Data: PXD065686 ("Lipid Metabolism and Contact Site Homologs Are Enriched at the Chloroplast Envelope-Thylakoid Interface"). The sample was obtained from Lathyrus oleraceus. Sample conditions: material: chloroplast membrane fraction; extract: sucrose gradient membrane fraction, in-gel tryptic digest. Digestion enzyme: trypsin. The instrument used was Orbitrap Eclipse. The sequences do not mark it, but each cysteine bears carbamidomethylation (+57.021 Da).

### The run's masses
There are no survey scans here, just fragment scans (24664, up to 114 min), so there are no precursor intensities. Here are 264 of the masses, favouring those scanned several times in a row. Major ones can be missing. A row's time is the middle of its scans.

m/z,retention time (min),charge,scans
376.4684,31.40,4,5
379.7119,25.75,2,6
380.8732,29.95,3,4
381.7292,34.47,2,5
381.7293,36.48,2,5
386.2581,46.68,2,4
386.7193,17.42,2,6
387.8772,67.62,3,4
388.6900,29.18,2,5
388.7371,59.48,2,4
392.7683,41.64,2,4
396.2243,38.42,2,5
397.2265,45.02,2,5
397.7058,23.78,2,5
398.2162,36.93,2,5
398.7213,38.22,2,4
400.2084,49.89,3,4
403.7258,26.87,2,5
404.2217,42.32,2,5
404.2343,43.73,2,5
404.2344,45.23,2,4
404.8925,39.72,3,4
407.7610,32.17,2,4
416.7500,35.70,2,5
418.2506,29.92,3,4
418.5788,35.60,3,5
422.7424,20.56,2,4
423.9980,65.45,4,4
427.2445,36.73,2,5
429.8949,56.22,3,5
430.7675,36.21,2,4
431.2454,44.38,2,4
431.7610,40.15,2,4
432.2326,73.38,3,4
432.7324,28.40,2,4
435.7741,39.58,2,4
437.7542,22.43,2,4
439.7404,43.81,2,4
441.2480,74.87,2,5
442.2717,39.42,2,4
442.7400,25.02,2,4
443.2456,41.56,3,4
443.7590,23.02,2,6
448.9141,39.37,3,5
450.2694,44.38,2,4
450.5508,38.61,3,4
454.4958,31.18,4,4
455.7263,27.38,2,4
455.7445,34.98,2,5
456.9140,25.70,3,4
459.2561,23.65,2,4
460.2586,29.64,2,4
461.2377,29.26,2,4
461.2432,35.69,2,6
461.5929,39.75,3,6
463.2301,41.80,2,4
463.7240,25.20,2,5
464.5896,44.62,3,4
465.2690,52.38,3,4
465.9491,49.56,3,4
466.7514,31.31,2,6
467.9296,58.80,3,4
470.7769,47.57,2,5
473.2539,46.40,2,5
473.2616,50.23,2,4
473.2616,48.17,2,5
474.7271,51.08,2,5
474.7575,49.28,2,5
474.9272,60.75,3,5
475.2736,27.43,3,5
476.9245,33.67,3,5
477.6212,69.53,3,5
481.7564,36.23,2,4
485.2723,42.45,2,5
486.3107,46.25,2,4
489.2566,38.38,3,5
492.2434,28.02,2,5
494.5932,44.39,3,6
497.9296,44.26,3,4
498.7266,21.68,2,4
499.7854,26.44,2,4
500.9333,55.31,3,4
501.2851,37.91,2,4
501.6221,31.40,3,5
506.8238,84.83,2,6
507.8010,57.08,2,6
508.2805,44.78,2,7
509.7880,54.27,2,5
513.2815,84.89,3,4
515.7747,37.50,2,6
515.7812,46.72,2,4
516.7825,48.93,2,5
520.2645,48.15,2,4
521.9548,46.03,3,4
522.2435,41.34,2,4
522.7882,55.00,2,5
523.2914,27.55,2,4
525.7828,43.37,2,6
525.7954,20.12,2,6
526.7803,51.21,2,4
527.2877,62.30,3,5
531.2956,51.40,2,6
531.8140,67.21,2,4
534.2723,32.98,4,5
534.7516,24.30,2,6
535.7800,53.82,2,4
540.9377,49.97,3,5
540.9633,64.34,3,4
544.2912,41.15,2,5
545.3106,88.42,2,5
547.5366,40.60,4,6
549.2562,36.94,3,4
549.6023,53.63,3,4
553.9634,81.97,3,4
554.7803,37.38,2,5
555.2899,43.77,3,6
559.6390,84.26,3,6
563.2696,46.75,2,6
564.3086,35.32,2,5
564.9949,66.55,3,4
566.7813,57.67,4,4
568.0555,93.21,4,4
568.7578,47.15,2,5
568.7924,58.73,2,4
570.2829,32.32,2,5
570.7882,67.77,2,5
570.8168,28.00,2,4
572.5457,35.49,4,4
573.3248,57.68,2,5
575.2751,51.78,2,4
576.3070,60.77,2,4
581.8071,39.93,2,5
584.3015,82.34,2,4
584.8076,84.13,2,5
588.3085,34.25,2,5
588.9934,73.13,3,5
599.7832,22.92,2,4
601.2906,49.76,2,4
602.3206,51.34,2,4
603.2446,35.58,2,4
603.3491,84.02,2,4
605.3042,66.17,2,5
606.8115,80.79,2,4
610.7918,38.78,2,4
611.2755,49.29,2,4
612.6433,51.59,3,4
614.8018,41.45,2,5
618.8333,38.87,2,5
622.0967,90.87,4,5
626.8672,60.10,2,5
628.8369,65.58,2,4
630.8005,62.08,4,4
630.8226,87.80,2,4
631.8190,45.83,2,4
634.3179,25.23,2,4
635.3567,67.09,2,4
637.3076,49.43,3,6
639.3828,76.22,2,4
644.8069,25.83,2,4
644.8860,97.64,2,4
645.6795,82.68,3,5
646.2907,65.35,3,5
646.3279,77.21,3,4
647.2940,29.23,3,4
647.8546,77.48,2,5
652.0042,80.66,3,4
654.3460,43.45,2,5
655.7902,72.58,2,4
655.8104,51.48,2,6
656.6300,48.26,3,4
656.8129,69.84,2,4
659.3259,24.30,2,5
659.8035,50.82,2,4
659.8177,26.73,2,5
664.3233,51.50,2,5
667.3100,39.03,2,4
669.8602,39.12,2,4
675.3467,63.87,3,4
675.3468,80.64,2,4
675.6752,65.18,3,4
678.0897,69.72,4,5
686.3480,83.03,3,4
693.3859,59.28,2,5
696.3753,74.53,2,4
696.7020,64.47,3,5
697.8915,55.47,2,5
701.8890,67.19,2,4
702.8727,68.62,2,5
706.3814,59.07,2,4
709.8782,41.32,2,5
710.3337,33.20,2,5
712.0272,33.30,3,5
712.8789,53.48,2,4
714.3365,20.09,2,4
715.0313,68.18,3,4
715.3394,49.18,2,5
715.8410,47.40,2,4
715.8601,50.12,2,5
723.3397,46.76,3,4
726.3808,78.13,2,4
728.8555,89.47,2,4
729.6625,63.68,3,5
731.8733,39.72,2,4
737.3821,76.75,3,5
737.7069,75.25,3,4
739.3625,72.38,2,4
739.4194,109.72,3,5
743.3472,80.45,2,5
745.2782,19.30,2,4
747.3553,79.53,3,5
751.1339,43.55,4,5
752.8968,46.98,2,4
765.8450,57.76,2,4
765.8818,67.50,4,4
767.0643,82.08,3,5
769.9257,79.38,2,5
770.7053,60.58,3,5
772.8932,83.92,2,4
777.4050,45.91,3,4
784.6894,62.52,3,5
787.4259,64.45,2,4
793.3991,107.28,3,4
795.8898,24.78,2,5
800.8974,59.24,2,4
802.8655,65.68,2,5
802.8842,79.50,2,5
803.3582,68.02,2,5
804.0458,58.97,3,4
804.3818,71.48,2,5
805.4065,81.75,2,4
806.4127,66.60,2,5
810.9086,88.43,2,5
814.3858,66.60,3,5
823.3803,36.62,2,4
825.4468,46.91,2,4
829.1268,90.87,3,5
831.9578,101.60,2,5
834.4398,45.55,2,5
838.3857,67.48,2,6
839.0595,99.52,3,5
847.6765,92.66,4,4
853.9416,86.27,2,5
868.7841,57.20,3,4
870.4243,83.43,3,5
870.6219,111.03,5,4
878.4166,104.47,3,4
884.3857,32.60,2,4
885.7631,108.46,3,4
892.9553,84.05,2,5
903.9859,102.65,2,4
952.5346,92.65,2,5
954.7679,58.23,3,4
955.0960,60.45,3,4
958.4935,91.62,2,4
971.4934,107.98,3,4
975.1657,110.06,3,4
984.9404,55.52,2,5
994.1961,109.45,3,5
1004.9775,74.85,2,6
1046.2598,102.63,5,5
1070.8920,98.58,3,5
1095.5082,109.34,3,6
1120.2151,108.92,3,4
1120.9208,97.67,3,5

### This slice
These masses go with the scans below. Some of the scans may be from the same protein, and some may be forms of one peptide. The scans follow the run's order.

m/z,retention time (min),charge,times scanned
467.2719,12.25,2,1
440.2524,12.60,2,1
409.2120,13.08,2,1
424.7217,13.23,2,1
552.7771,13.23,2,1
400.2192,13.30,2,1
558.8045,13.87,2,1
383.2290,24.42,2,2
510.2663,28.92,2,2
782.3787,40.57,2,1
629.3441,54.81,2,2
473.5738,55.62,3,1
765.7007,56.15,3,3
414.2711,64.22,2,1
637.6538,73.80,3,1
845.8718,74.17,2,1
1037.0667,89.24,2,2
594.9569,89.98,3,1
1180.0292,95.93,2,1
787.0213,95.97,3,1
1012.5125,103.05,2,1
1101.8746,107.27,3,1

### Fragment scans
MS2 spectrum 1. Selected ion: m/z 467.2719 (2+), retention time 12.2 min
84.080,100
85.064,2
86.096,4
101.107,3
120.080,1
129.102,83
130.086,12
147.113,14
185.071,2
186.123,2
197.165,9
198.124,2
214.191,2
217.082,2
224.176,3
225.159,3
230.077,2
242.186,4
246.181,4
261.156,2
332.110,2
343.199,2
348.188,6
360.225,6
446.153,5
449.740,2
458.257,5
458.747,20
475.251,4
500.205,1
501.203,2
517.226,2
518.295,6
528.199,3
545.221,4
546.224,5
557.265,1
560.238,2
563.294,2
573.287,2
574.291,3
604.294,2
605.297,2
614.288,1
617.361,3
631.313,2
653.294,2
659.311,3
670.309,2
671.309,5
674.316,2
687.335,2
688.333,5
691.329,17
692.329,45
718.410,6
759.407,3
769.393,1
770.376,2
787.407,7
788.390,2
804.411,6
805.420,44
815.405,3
Interpretation: KSTVGISGGK
Est. probability: 90%
Source protein: Peptidase S49 domain-containing protein (KIW84_010733, A0A9D4YPC1)
Peak labels:
147.113,y1
261.156,y3
348.188,y4
518.295,y6
617.361,y7
718.410,y8
129.102,y1-H2O
130.086,y1-NH3
186.123,y2-H2O
198.124,b2-H2O
101.107,a1
84.080,imm(K-NH3)
86.096,imm(L/I)
Likely interfering peptide: KLSEDNVK (2+), giving b2 242.186, y2 246.181, y3 360.225, y4 475.251, b5 573.287, y5 604.294, b6 687.335, y6 691.329, y7 804.411

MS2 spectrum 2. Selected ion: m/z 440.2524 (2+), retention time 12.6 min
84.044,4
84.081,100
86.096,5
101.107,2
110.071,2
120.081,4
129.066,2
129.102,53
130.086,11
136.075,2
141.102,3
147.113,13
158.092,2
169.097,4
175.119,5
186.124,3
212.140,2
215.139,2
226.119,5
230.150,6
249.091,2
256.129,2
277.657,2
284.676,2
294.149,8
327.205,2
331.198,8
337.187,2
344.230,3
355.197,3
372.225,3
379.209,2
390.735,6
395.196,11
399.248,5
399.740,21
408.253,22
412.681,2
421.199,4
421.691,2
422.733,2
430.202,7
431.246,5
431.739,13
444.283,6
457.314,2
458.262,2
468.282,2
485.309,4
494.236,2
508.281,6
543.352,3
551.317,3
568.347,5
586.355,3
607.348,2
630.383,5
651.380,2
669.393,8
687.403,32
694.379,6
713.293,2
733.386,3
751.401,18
Interpretation: KGSVLTM[Oxidation]K
Est. probability: 99%
Source protein: Peptidase S49 domain-containing protein (KIW84_010733, A0A9D4YPC1)
Peak labels:
147.113,y1
294.149,y2
395.196,y3
508.281,y4
607.348,y5
694.379,y6
751.401,y7
186.124,b2
372.225,b4
485.309,b5
586.355,b6
733.386,b7
129.102,y1-H2O
130.086,y1-NH3
230.150,y2-CH4SO
331.198,y3-CH4SO
444.283,y4-CH4SO
543.352,y5-CH4SO
630.383,y6-CH4SO
687.403,y7-CH4SO
169.097,b2-NH3
256.129,b3-NH3
355.197,b4-NH3
468.282,b5-NH3
568.347,b6-H2O
284.676,b6-H2O(2+)
669.393,b7-CH4SO
101.107,a1
344.230,a4
457.314,a5
408.253,precursor-CH4SO(2+)
431.246,precursor-H2O(2+)
431.739,precursor-NH3(2+)
84.081,imm(K-NH3)
86.096,imm(L/I)

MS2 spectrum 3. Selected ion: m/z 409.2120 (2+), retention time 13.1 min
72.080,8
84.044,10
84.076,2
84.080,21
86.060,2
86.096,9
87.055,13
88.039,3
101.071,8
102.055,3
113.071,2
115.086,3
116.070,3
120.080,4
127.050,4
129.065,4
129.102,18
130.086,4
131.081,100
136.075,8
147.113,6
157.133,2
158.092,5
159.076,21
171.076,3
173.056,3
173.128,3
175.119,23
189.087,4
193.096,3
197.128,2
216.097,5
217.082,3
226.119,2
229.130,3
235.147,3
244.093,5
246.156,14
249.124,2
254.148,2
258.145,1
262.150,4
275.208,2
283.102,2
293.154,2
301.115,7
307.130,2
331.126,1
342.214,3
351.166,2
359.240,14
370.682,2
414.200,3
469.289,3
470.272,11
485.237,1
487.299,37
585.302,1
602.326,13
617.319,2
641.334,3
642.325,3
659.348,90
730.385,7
Interpretation: SAGDQLAR
Est. probability: 99%
Source protein: Peptidase S49 domain-containing protein (KIW84_010733, A0A9D4YPC1)
Peak labels:
175.119,y1
246.156,y2
359.240,y3
487.299,y4
602.326,y5
659.348,y6
730.385,y7
159.076,b2
216.097,b3
331.126,b4
158.092,y1-NH3
229.130,y2-NH3
342.214,y3-NH3
469.289,y4-H2O
470.272,y4-NH3
585.302,y5-NH3
293.154,y5-NH3(2+)
641.334,y6-H2O
642.325,y6-NH3
131.081,a2
129.065,AG internal
173.056,GD internal
244.093,DQ internal
301.115,GDQ internal
414.200,GDQL internal
84.044,imm(Q-NH3)
86.096,imm(L/I)
88.039,imm(D)
101.071,imm(Q)

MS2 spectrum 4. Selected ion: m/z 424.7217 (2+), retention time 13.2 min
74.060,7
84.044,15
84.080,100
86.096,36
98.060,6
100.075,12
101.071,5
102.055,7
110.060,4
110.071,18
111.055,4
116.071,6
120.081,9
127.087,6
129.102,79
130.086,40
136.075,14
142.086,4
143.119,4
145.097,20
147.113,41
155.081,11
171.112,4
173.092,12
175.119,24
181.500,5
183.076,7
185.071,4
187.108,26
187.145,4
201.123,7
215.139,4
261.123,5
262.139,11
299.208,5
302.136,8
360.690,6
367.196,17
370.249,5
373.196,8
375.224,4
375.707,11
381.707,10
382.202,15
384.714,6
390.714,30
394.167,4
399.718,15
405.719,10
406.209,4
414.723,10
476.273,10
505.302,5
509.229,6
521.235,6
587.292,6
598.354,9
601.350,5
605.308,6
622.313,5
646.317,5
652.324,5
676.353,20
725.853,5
Interpretation: ATAETLDK
Est. probability: 99%
Source protein: transketolase (KIW84_066448, A0A9D4WI64)
Peak labels:
147.113,y1
262.139,y2
375.224,y3
476.273,y4
605.308,y5
676.353,y6
173.092,b2
587.292,b6
129.102,y1-H2O
130.086,y1-NH3
155.081,b2-H2O
145.097,a2
302.136,TAE internal
74.060,imm(T)
84.044,imm(E-H2O)
84.080,imm(K-NH3)
86.096,imm(L/I)
102.055,imm(E)

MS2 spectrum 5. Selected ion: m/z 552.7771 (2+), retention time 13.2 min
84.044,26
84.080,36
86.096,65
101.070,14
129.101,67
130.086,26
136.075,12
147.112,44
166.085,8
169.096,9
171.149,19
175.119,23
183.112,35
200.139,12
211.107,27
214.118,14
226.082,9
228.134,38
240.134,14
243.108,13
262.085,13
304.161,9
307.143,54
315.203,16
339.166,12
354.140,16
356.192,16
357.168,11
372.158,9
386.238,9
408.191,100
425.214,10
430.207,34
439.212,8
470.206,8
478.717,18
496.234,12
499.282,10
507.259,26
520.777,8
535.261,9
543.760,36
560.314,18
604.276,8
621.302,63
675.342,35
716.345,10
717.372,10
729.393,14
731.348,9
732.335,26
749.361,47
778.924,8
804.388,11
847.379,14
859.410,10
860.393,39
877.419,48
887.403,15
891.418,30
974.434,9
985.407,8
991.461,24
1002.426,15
Interpretation: LNQQNVTCK
Est. probability: 99%
Source protein: Uncharacterized protein (KIW84_040967, A0A9D4XBI3)
Peak labels:
147.112,y1
307.143,y2
408.191,y3
507.259,y4
621.302,y5
749.361,y6
877.419,y7
439.212,y7(2+)
991.461,y8
496.234,y8(2+)
228.134,b2
356.192,b3
129.101,y1-H2O
130.086,y1-NH3
604.276,y5-NH3
731.348,y6-H2O
732.335,y6-NH3
859.410,y7-H2O
860.393,y7-NH3
430.207,y7-H2O(2+)
974.434,y8-NH3
211.107,b2-NH3
339.166,b3-NH3
200.139,a2
214.118,NV internal
243.108,NQ internal
262.085,TC internal
84.044,imm(Q-NH3)
84.080,imm(K-NH3)
86.096,imm(L/I)
101.070,imm(Q)

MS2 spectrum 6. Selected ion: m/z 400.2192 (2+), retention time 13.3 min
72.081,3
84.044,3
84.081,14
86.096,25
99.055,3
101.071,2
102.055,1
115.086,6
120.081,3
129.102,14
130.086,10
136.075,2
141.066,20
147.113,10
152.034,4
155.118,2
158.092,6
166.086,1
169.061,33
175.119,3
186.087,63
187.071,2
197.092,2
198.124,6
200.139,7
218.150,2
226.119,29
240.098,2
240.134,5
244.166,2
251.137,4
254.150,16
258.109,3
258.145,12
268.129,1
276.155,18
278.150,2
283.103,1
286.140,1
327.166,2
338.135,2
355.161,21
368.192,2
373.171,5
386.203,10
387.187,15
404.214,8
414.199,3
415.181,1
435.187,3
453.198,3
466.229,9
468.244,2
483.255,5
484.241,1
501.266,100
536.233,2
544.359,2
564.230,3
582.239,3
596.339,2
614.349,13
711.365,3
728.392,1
Interpretation: ANIPQEK
Est. probability: 99%
Source protein: Peptidase S49 domain-containing protein (KIW84_010733, A0A9D4YPC1)
Peak labels:
147.113,y1
276.155,y2
404.214,y3
501.266,y4
251.137,y4(2+)
614.349,y5
728.392,y6
186.087,b2
129.102,y1-H2O
130.086,y1-NH3
258.145,y2-H2O
386.203,y3-H2O
387.187,y3-NH3
483.255,y4-H2O
484.241,y4-NH3
596.339,y5-H2O
711.365,y6-NH3
169.061,b2-NH3
158.092,a2
198.124,PQ-CO internal
226.119,PQ internal
240.098,QE-H2O internal
258.109,QE internal
355.161,PQE internal
468.244,IPQE internal
84.044,imm(E-H2O)
84.081,imm(K-NH3)
86.096,imm(L/I)
101.071,imm(Q)
102.055,imm(E)

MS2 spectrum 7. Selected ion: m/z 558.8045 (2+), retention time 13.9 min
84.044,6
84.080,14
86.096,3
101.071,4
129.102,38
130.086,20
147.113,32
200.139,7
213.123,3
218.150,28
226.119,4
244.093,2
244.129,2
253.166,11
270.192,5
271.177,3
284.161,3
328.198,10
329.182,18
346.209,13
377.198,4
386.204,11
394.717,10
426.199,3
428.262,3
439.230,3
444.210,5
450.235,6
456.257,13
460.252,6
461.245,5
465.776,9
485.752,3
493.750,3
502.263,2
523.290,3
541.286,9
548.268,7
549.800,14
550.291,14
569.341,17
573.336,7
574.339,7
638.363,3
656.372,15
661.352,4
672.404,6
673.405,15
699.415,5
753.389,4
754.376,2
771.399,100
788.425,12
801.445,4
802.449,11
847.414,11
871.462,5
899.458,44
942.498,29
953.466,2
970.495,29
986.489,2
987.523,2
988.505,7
Interpretation: LRGEISDQAK
Est. probability: 99%
Source protein: Peptidase S49 domain-containing protein (KIW84_010733, A0A9D4YPC1)
Peak labels:
147.113,y1
218.150,y2
346.209,y3
548.268,y5
661.352,y6
847.414,y8
502.263,y9(2+)
270.192,b2
456.257,b4
569.341,b5
656.372,b6
771.399,b7
386.204,b7(2+)
899.458,b8
450.235,b8(2+)
970.495,b9
485.752,b9(2+)
129.102,y1-H2O
130.086,y1-NH3
200.139,y2-H2O
328.198,y3-H2O
329.182,y3-NH3
444.210,y4-NH3
986.489,y9-NH3
493.750,y9-NH3(2+)
253.166,b2-NH3
439.230,b4-NH3
638.363,b6-H2O
753.389,b7-H2O
754.376,b7-NH3
377.198,b7-H2O(2+)
953.466,b9-NH3
428.262,a4
871.462,a8
942.498,a9
549.800,precursor-H2O(2+)
550.291,precursor-NH3(2+)
244.093,DQ internal
84.044,imm(E-H2O)
84.080,imm(K-NH3)
86.096,imm(L/I)
101.071,imm(Q)
Likely interfering peptide: ADKEVLGNAAK (2+), giving y5 460.252, y6 573.336, y7 672.404, y8 801.445

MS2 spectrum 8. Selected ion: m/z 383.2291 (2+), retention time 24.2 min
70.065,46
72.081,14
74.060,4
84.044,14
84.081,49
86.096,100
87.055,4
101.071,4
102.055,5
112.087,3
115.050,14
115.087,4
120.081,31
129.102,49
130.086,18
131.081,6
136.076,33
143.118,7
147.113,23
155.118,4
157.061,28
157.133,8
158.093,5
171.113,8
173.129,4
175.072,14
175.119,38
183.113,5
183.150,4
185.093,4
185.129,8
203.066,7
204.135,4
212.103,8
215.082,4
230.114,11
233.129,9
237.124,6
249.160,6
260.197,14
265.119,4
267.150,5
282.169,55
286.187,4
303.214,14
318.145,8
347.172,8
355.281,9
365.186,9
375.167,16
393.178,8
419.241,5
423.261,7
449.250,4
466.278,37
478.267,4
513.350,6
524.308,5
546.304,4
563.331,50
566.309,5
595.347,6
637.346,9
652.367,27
Interpretation: LGATYIK
Est. probability: 99%
Source protein: ABC1 atypical kinase-like domain-containing protein (KIW84_021987, A0A9D4YD93)
Peak labels:
147.113,y1
260.197,y2
423.261,y3
524.308,y4
595.347,y5
652.367,y6
171.113,b2
129.102,y1-H2O
130.086,y1-NH3
143.118,a2
212.103,GAT-H2O internal
230.114,GAT internal
393.178,GATY internal
74.060,imm(T)
84.081,imm(K-NH3)
86.096,imm(L/I)
136.076,imm(Y)

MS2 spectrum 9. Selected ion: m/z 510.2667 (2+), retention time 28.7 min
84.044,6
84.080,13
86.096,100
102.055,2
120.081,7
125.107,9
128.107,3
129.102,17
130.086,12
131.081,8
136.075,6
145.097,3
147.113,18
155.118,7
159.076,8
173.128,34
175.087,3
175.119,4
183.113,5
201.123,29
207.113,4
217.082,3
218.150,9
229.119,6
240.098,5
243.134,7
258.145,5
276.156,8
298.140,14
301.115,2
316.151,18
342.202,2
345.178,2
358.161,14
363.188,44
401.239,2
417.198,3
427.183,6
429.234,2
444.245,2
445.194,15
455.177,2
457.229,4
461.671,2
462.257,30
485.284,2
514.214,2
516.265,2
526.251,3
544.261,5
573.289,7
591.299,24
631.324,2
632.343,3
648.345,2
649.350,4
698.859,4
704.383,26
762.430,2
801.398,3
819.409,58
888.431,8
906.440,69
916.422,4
Interpretation: LSDLEVSEK
Est. probability: 99%
Source protein: Uncharacterized protein (KIW84_040967, A0A9D4XBI3)
Peak labels:
147.113,y1
276.156,y2
363.188,y3
462.257,y4
591.299,y5
704.383,y6
819.409,y7
906.440,y8
201.123,b2
316.151,b3
429.234,b4
129.102,y1-H2O
130.086,y1-NH3
258.145,y2-H2O
345.178,y3-H2O
444.245,y4-H2O
573.289,y5-H2O
801.398,y7-H2O
888.431,y8-H2O
183.113,b2-H2O
298.140,b3-H2O
173.128,a2
401.239,a4
217.082,SE internal
229.119,DL internal
243.134,LE internal
342.202,LEV internal
358.161,DLE internal
445.194,SDLE internal
457.229,DLEV internal
84.044,imm(E-H2O)
84.080,imm(K-NH3)
86.096,imm(L/I)
102.055,imm(E)

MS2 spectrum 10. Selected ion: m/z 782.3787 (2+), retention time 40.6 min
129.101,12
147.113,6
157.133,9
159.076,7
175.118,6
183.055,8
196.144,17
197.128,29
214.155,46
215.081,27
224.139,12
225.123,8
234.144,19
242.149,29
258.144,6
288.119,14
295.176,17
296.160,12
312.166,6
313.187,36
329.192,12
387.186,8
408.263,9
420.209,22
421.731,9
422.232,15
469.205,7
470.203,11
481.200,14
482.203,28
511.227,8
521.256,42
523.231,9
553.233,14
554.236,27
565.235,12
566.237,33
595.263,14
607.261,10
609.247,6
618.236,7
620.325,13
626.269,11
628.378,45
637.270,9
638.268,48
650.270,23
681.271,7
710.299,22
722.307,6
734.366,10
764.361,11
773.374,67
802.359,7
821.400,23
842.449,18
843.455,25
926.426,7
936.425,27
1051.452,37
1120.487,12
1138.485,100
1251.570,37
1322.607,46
Interpretation: QLALSDDSNVTGESK
Est. probability: 99%
Source protein: Acyl carrier protein (KIW84_064000, A0A9D5A7I6)
Peak labels:
147.113,y1
234.144,y2
420.209,y4
521.256,y5
620.325,y6
734.366,y7
821.400,y8
936.425,y9
1051.452,y10
1138.485,y11
1251.570,y12
1322.607,y13
242.149,b2
313.187,b3
129.101,y1-H2O
224.139,b2-H2O
225.123,b2-NH3
295.176,b3-H2O
296.160,b3-NH3
408.263,b4-H2O
926.426,b9-H2O
214.155,a2
773.374,precursor-H2O(2+)
159.076,TG internal
258.144,VTG internal
288.119,TGE internal
387.186,ALSD internal

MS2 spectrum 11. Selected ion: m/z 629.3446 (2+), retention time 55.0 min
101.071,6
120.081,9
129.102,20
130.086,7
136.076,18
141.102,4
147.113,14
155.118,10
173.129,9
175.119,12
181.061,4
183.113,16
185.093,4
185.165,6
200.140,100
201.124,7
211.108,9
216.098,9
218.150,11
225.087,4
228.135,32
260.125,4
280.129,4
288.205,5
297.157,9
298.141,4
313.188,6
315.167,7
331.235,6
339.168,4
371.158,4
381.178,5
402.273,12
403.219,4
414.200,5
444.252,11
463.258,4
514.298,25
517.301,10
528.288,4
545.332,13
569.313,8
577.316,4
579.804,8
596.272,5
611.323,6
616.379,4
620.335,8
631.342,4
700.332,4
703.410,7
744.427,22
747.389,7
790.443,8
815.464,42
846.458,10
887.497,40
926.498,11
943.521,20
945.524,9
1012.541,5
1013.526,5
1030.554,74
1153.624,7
Interpretation: NLSQANLN[Deamidated]ALAK
Est. probability: 90%
Other candidates: NLSQAN[Deamidated]LNALAK, 10%
Positional isomers that this scan does not fully resolve.
Source protein: transketolase (KIW84_066448, A0A9D4WI64)
Peak labels (top candidate):
147.113,y1
218.150,y2
331.235,y3
402.273,y4
517.301,y5
744.427,y7
815.464,y8
943.521,y9
1030.554,y10
228.135,b2
315.167,b3
129.102,y1-H2O
130.086,y1-NH3
201.124,y2-NH3
926.498,y9-NH3
1012.541,y10-H2O
1013.526,y10-NH3
211.108,b2-NH3
297.157,b3-H2O
298.141,b3-NH3
200.140,a2
620.335,precursor-H2O(2+)
216.098,SQ internal
414.200,ANLN[Deamidated] internal
101.071,imm(Q)

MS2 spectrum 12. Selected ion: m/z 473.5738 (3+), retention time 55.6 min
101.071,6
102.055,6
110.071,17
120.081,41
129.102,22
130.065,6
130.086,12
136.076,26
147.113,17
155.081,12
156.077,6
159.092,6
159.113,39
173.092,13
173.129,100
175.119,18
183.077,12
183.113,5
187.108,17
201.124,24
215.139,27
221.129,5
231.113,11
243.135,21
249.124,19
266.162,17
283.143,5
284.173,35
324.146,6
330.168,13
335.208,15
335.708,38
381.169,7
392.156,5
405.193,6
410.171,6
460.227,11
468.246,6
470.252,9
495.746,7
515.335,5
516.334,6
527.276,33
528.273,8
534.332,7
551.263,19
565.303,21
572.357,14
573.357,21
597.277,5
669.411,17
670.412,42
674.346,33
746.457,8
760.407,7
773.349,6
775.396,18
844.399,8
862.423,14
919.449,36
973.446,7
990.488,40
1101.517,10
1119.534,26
Interpretation: VSIEAGSTFGWHK
Est. probability: 99%
Source protein: transketolase (KIW84_066448, A0A9D4WI64)
Peak labels:
147.113,y1
284.173,y2
470.252,y3
527.276,y4
674.346,y5
775.396,y6
862.423,y7
919.449,y8
460.227,y8(2+)
990.488,y9
495.746,y9(2+)
1119.534,y10
187.108,b2
129.102,y1-H2O
130.086,y1-NH3
266.162,y2-H2O
973.446,y9-NH3
1101.517,y10-H2O
551.263,y10-H2O(2+)
159.113,a2
173.129,SI-CO internal
183.113,SI-H2O internal
201.124,SI internal
215.139,IE-CO internal
221.129,TF-CO internal
231.113,TF-H2O internal
243.135,IE internal
249.124,TF internal
324.146,WH internal
330.168,SIE internal
381.169,GWH internal
102.055,imm(E)
110.071,imm(H)
120.081,imm(F)
159.092,imm(W)

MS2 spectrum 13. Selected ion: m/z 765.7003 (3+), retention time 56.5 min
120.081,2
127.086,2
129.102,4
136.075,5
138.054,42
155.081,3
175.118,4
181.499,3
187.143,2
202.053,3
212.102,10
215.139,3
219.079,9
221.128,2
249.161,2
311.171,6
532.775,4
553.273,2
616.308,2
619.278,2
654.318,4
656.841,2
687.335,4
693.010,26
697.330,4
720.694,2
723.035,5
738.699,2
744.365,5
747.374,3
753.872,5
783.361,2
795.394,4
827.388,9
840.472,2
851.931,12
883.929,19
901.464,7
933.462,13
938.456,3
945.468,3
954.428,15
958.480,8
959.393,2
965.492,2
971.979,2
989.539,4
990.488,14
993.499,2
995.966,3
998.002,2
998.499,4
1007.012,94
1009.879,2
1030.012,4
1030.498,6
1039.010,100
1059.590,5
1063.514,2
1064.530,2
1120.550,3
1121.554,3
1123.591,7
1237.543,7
Interpretation: AM[Oxidation]PNVLM[Oxidation]LRPADGNETAGSYR
Est. probability: 99%
Source protein: transketolase (KIW84_066448, A0A9D4WI64)
Peak labels:
175.118,y1
553.273,y5
654.318,y6
783.361,y7
954.428,y9
1237.543,y12
619.278,y12(2+)
697.330,y13(2+)
753.872,y14(2+)
827.388,y15(2+)
883.929,y16(2+)
933.462,y17(2+)
990.488,y18(2+)
1039.010,y19(2+)
693.010,y19(3+)
219.079,b2
851.931,y16-CH4SO(2+)
901.464,y17-CH4SO(2+)
958.480,y18-CH4SO(2+)
1007.012,y19-CH4SO(2+)
1030.012,y19-H2O(2+)
1030.498,y19-NH3(2+)
155.081,b2-CH4SO
744.365,precursor-CH4SO(3+)
212.102,PN internal
311.171,PNV internal
136.075,imm(Y)

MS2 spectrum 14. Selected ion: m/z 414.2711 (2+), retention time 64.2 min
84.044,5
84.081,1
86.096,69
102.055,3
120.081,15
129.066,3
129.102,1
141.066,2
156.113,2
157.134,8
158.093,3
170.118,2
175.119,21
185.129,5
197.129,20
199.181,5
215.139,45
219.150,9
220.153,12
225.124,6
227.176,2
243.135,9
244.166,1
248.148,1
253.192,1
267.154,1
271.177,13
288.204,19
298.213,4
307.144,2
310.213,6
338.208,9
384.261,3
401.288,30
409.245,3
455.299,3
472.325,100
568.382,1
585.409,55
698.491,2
Interpretation: ELIAIIR
Est. probability: 99%
Source protein: Peptidase S49 domain-containing protein (KIW84_010733, A0A9D4YPC1)
Peak labels:
175.119,y1
288.204,y2
401.288,y3
472.325,y4
585.409,y5
698.491,y6
243.135,b2
158.093,y1-NH3
271.177,y2-NH3
384.261,y3-NH3
455.299,y4-NH3
568.382,y5-NH3
225.124,b2-H2O
338.208,b3-H2O
409.245,b4-H2O
102.055,a1
215.139,a2
157.134,IA-CO internal
185.129,IA internal
199.181,LI-CO internal
227.176,LI internal
298.213,LIA internal
84.044,imm(E-H2O)
86.096,imm(L/I)

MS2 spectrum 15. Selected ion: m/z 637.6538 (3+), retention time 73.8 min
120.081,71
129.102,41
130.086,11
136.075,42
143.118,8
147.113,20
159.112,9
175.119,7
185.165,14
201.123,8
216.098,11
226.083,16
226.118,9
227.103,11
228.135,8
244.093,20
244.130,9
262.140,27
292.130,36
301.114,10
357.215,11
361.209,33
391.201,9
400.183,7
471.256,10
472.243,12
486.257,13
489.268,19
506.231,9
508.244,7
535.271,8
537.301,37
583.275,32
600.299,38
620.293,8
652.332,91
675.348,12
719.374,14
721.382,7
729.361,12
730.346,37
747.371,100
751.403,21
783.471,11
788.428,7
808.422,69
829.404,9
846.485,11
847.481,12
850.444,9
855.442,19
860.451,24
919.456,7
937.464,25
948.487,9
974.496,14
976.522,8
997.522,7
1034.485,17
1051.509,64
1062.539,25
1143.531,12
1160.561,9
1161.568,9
Interpretation: KDIENFINEGVYQVDK
Est. probability: 99%
Source protein: Peptidase S49 domain-containing protein (KIW84_010733, A0A9D4YPC1)
Peak labels:
147.113,y1
262.140,y2
361.209,y3
489.268,y4
652.332,y5
751.403,y6
808.422,y7
937.464,y8
1051.509,y9
244.130,b2
357.215,b3
486.257,b4
600.299,b5
747.371,b6
860.451,b7
974.496,b8
1160.561,b10
129.102,y1-H2O
130.086,y1-NH3
471.256,y4-H2O
472.243,y4-NH3
919.456,y8-H2O
1034.485,y9-NH3
226.118,b2-H2O
227.103,b2-NH3
583.275,b5-NH3
729.361,b6-H2O
730.346,b6-NH3
1143.531,b10-NH3
719.374,a6
216.098,EN-CO internal
226.083,EN-H2O internal
228.135,IN internal
244.093,EN internal
292.130,YQ internal
301.114,NEG internal
391.201,VYQ internal
400.183,NEGV internal
120.081,imm(F)
136.075,imm(Y)
1161.568,b10 M+1

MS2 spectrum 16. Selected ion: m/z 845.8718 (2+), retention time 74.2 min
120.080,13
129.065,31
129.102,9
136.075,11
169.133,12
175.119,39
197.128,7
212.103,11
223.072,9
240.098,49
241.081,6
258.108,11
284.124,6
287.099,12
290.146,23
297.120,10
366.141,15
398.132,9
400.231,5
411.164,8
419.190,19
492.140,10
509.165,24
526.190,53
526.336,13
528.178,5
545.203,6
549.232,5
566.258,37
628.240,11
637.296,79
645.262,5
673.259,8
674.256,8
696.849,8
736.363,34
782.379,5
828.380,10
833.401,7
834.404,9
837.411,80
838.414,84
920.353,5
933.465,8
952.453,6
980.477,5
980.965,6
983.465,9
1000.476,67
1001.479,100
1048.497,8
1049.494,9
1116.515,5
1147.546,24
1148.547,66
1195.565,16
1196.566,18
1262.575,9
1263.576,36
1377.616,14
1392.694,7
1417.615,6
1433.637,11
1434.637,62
Interpretation: EQGNDFYTVAFEDR
Est. probability: 99%
Source protein: Uncharacterized protein (KIW84_040967, A0A9D4XBI3)
Peak labels:
175.119,y1
290.146,y2
419.190,y3
566.258,y4
637.296,y5
736.363,y6
837.411,y7
1000.476,y8
1147.546,y9
1262.575,y10
1433.637,y12
258.108,b2
549.232,y4-NH3
240.098,b2-H2O
241.081,b2-NH3
297.120,b3-H2O
411.164,b4-H2O
526.190,b5-H2O
673.259,b6-H2O
287.099,GND internal
120.080,imm(F)
136.075,imm(Y)
838.414,y7 M+1

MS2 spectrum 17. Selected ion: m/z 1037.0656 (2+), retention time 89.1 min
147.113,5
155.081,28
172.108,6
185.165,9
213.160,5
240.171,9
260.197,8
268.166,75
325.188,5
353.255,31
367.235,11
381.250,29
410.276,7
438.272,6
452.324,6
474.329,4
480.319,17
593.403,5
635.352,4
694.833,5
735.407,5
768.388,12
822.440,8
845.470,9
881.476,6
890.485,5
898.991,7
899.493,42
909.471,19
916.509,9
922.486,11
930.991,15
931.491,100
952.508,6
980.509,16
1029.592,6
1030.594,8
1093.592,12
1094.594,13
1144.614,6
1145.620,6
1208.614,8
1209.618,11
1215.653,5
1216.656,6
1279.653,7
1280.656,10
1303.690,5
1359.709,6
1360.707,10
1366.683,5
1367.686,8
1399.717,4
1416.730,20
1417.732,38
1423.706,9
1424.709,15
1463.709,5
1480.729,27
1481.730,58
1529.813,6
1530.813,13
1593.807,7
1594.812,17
Interpretation: VLPGLIGGSADLASSNM[Oxidation]TLLK
Est. probability: 85%
Other candidates: VLPGLLGGSADLASSNM[Oxidation]TLLK, 15%
Leucine and isoleucine cannot be told apart here.
Source protein: transketolase (KIW84_066448, A0A9D4WI64)
Peak labels (top candidate):
147.113,y1
260.197,y2
474.329,y4
735.407,y6
822.440,y7
909.471,y8
980.509,y9
1093.592,y10
1208.614,y11
1279.653,y12
1366.683,y13
1423.706,y14
1480.729,y15
1593.807,y16
930.991,y19(2+)
213.160,b2
367.235,b4
480.319,b5
593.403,b6
845.470,y8-CH4SO
916.509,y9-CH4SO
1029.592,y10-CH4SO
1144.614,y11-CH4SO
1215.653,y12-CH4SO
1359.709,y14-CH4SO
1416.730,y15-CH4SO
1463.709,y15-NH3
1529.813,y16-CH4SO
898.991,y19-CH4SO(2+)
922.486,y19-NH3(2+)
185.165,a2
452.324,a5
268.166,LPG internal
381.250,LPGL internal
438.272,PGLIG internal
1030.594,y10-CH4SO M+1
1094.594,y10 M+1
1145.620,y11-CH4SO M+1
1209.618,y11 M+1
1216.656,y12-CH4SO M+1
1280.656,y12 M+1
1360.707,y14-CH4SO M+1
1367.686,y13 M+1

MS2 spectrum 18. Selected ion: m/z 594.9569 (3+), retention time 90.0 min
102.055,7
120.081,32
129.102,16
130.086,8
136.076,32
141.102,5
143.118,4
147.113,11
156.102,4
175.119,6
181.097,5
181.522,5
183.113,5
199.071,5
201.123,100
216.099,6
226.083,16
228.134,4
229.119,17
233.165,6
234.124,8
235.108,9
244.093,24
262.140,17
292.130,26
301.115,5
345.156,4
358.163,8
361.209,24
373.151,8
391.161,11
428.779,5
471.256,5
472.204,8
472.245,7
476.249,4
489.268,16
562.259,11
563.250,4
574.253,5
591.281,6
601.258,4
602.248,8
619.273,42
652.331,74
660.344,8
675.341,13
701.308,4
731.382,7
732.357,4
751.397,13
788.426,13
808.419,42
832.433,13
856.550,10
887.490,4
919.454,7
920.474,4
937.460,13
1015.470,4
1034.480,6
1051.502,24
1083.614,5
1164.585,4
Against scan 15, the neutral mass is about 128.09 Da lighter. Shared peaks include scan 15's y2, y3, y4, y5, y6, y7, y8 and y9. Shifted by that mass: scan 15's b3 to 229.119 (b2 here), b4 to 358.163 (b3 here), b5 to 472.204 (b4 here), b6 to 619.273 (b5 here), b7 to 732.357 (b6 here).
Interpretation: DIENFINEGVYQVDK
Est. probability: 99%
Source protein: Peptidase S49 domain-containing protein (KIW84_010733, A0A9D4YPC1)
Peak labels:
147.113,y1
262.140,y2
361.209,y3
489.268,y4
652.331,y5
751.397,y6
808.419,y7
937.460,y8
1051.502,y9
1164.585,y10
229.119,b2
358.163,b3
472.204,b4
619.273,b5
732.357,b6
129.102,y1-H2O
130.086,y1-NH3
471.256,y4-H2O
472.245,y4-NH3
919.454,y8-H2O
1034.480,y9-NH3
601.258,b5-H2O
602.248,b5-NH3
201.123,a2
591.281,a5
216.099,EN-CO internal
226.083,EN-H2O internal
228.134,IN internal
244.093,EN internal
292.130,YQ internal
301.115,NEG internal
373.151,ENF-H2O internal
391.161,ENF internal
102.055,imm(E)
120.081,imm(F)
136.076,imm(Y)
Likely interfering peptide: DAQASDIPVVLIENSGR (3+), giving y1 175.119, y5 562.259, y6 675.341, b7 701.308, y7 788.426, y8 887.490, y10 1083.614

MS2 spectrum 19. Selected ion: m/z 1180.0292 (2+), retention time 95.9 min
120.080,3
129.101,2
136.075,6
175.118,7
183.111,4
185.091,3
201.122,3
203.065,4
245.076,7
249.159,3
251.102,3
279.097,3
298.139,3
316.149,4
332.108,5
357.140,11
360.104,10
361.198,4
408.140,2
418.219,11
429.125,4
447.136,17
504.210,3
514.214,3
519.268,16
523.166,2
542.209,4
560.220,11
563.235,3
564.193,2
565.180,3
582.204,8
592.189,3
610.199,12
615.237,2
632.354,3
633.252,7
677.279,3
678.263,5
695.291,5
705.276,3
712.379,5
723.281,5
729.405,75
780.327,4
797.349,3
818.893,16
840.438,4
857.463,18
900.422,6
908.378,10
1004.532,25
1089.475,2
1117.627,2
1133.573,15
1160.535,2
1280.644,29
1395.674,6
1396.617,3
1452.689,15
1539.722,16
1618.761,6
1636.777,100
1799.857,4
Interpretation: ISDEDYPSGDFEFQPITGWR
Est. probability: 99%
Source protein: Peptidase S49 domain-containing protein (KIW84_010733, A0A9D4YPC1)
Peak labels:
175.118,y1
361.198,y2
418.219,y3
519.268,y4
632.354,y5
729.405,y6
857.463,y7
1004.532,y8
1133.573,y9
1280.644,y10
1395.674,y11
1452.689,y12
1539.722,y13
1636.777,y14
818.893,y14(2+)
900.422,y15(2+)
201.122,b2
316.149,b3
560.220,b5
723.281,b6
712.379,y6-NH3
840.438,y7-NH3
1618.761,y14-H2O
183.111,b2-H2O
298.139,b3-H2O
542.209,b5-H2O
705.276,b6-H2O
695.291,a6
185.091,PS internal
203.065,SD internal
245.076,DE internal
251.102,DY-CO internal
279.097,DY internal
332.108,SDE internal
357.140,PSGD internal
360.104,DED internal
408.140,EDY internal
447.136,SDED internal
504.210,PSGDF internal
523.166,DEDY internal
633.252,PSGDFE internal
120.080,imm(F)
136.075,imm(Y)

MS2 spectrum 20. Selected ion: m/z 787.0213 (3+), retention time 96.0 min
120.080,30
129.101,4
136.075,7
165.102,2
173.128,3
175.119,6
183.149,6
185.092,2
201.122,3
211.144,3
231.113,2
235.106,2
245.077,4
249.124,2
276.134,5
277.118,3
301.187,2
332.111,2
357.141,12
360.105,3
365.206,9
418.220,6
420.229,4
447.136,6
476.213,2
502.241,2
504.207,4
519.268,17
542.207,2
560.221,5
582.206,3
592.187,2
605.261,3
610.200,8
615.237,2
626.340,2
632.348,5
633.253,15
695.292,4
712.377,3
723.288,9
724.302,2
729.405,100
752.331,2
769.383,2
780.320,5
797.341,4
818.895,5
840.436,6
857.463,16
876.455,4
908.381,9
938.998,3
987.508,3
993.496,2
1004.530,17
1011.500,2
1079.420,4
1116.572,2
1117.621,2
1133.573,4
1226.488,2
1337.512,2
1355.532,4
The same neutral mass as scan 19, in a different charge state and at about the same time. Shared peaks include that scan's y3, y4, y5, y6, y7, y8, y9 and y14(2+).
Interpretation: ISDEDYPSGDFEFQPITGWR
Est. probability: 99%
Source protein: Peptidase S49 domain-containing protein (KIW84_010733, A0A9D4YPC1)
Peak labels:
175.119,y1
418.220,y3
519.268,y4
632.348,y5
729.405,y6
365.206,y6(2+)
857.463,y7
1004.530,y8
1133.573,y9
818.895,y14(2+)
201.122,b2
560.221,b5
723.288,b6
1079.420,b10
1226.488,b11
1355.532,b12
502.241,y4-NH3
712.377,y6-NH3
840.436,y7-NH3
420.229,y7-H2O(2+)
987.508,y8-NH3
542.207,b5-H2O
1337.512,b12-H2O
173.128,a2
695.292,a6
183.149,PI-CO internal
185.092,PS internal
211.144,PI internal
245.077,DE internal
249.124,FE-CO internal
276.134,FQ internal
277.118,FE internal
332.111,SDE internal
357.141,PSGD internal
360.105,DED internal
447.136,SDED internal
504.207,PSGDF internal
633.253,PSGDFE internal
120.080,imm(F)
136.075,imm(Y)

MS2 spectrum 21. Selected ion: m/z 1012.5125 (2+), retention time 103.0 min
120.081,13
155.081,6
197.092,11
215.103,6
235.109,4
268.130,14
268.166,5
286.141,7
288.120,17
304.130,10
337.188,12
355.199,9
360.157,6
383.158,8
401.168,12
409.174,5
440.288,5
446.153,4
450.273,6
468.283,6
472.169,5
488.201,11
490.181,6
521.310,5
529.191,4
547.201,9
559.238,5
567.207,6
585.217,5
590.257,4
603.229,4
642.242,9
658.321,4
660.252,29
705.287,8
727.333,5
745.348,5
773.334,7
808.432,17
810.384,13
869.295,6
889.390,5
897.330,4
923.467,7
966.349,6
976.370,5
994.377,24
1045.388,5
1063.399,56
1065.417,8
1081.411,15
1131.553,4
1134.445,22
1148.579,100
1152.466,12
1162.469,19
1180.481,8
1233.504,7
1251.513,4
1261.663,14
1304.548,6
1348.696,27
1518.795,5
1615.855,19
Interpretation: SSFSPGLSLPQICENFLK
Est. probability: 90%
Source protein: Peptidase S49 domain-containing protein (KIW84_010733, A0A9D4YPC1)
Peak labels:
521.310,y4
810.384,y6
923.467,y7
1148.579,y9
1261.663,y10
1348.696,y11
1518.795,y13
1615.855,y14
808.432,y14(2+)
409.174,b4
1131.553,y9-NH3
304.130,b3-H2O
658.321,b7-H2O
745.348,b8-H2O
268.166,PGL internal
355.199,SPGL internal
468.283,PGLSL internal
120.081,imm(F)

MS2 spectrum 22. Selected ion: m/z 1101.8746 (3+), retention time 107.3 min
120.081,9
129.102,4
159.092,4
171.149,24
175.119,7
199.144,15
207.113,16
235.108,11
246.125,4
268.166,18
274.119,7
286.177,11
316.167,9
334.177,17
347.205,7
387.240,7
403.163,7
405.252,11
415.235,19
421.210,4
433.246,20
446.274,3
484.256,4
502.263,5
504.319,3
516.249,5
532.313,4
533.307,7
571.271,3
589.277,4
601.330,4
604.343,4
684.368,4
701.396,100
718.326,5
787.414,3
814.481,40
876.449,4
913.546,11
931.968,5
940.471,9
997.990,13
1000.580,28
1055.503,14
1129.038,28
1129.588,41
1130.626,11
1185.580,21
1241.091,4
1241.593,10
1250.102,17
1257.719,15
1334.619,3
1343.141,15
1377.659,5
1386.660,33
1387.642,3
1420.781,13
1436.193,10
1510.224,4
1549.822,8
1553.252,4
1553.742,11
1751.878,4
Interpretation: VVSFVSWELFDDQSDEYKESVLPASVTAR
Est. probability: 99%
Source protein: transketolase (KIW84_066448, A0A9D4WI64)
Peak labels:
175.119,y1
347.205,y3
446.274,y4
533.307,y5
604.343,y6
701.396,y7
814.481,y8
913.546,y9
1000.580,y10
1257.719,y12
1420.781,y13
1549.822,y14
1751.878,y16
876.449,y16(2+)
940.471,y17(2+)
997.990,y18(2+)
1055.503,y19(2+)
1129.038,y20(2+)
1185.580,y21(2+)
1250.102,y22(2+)
1343.141,y23(2+)
1386.660,y24(2+)
1436.193,y25(2+)
1553.252,y27(2+)
199.144,b2
286.177,b3
433.246,b4
532.313,b5
684.368,y7-NH3
931.968,y17-NH3(2+)
1241.091,y22-H2O(2+)
1241.593,y22-NH3(2+)
1334.619,y23-NH3(2+)
268.166,b3-H2O
415.235,b4-H2O
601.330,b6-H2O
787.414,b7-H2O
1377.659,b24-NH3(2+)
171.149,a2
405.252,a4
504.319,a5
207.113,SF-CO internal
235.108,SF internal
246.125,SW-CO internal
274.119,SW internal
316.167,VSF-H2O internal
334.177,VSF internal
403.163,SWE internal
421.210,EYK internal
516.249,SWEL internal
120.081,imm(F)
159.092,imm(W)
1553.742,y27(2+) M+1

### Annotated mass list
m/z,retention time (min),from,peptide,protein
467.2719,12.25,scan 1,KSTVGISGGK,Peptidase S49 domain-containing protein (A0A9D4YPC1)
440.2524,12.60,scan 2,KGSVLTM[Oxidation]K,Peptidase S49 domain-containing protein (A0A9D4YPC1)
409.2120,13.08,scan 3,SAGDQLAR,Peptidase S49 domain-containing protein (A0A9D4YPC1)
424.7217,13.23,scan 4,ATAETLDK,transketolase (A0A9D4WI64)
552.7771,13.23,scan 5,LNQQNVTCK,Uncharacterized protein (A0A9D4XBI3)
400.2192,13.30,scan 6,ANIPQEK,Peptidase S49 domain-containing protein (A0A9D4YPC1)
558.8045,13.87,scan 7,LRGEISDQAK,Peptidase S49 domain-containing protein (A0A9D4YPC1)
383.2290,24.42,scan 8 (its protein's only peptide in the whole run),LGATYIK,ABC1 atypical kinase-like domain-containing protein (A0A9D4YD93) (rests on one peptide)
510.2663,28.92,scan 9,LSDLEVSEK,Uncharacterized protein (A0A9D4XBI3)
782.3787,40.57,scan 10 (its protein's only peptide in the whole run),QLALSDDSNVTGESK,Acyl carrier protein (A0A9D5A7I6) (rests on one peptide)
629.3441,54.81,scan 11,NLSQANLN[Deamidated]ALAK (site uncertain),transketolase (A0A9D4WI64)
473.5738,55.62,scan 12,VSIEAGSTFGWHK,transketolase (A0A9D4WI64)
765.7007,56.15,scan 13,AM[Oxidation]PNVLM[Oxidation]LRPADGNETAGSYR,transketolase (A0A9D4WI64)
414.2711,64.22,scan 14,ELIAIIR,Peptidase S49 domain-containing protein (A0A9D4YPC1)
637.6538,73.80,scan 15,KDIENFINEGVYQVDK,Peptidase S49 domain-containing protein (A0A9D4YPC1)
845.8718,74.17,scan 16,EQGNDFYTVAFEDR,Uncharacterized protein (A0A9D4XBI3)
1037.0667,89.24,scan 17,VLPGLIGGSADLASSNM[Oxidation]TLLK,transketolase (A0A9D4WI64)
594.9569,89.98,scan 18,DIENFINEGVYQVDK,Peptidase S49 domain-containing protein (A0A9D4YPC1)
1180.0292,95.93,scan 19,ISDEDYPSGDFEFQPITGWR,Peptidase S49 domain-containing protein (A0A9D4YPC1)
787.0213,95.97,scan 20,ISDEDYPSGDFEFQPITGWR,Peptidase S49 domain-containing protein (A0A9D4YPC1)
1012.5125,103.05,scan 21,SSFSPGLSLPQICENFLK,Peptidase S49 domain-containing protein (A0A9D4YPC1)
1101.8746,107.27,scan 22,VVSFVSWELFDDQSDEYKESVLPASVTAR,transketolase (A0A9D4WI64)

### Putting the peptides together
- Scans 1, 2, 3, 6, 7, 14, 15, 18, 19, 20 and 21: 10 peptides of Peptidase S49 domain-containing protein (KIW84_010733, A0A9D4YPC1). These scans cover residues 90-109, 128-163, 266-273, 308-323, 368-384 and 597-603 of its 680 residues.
- Scans 4, 11, 12, 13, 17 and 22: 6 peptides of transketolase (KIW84_066448, A0A9D4WI64). These scans cover residues 62-69, 430-462, 557-577 and 653-694 of its 739 residues.
- Scans 5, 9 and 16: 3 peptides of Uncharacterized protein (KIW84_040967, A0A9D4XBI3). These scans cover residues 150-158, 415-423 and 567-580 of its 658 residues.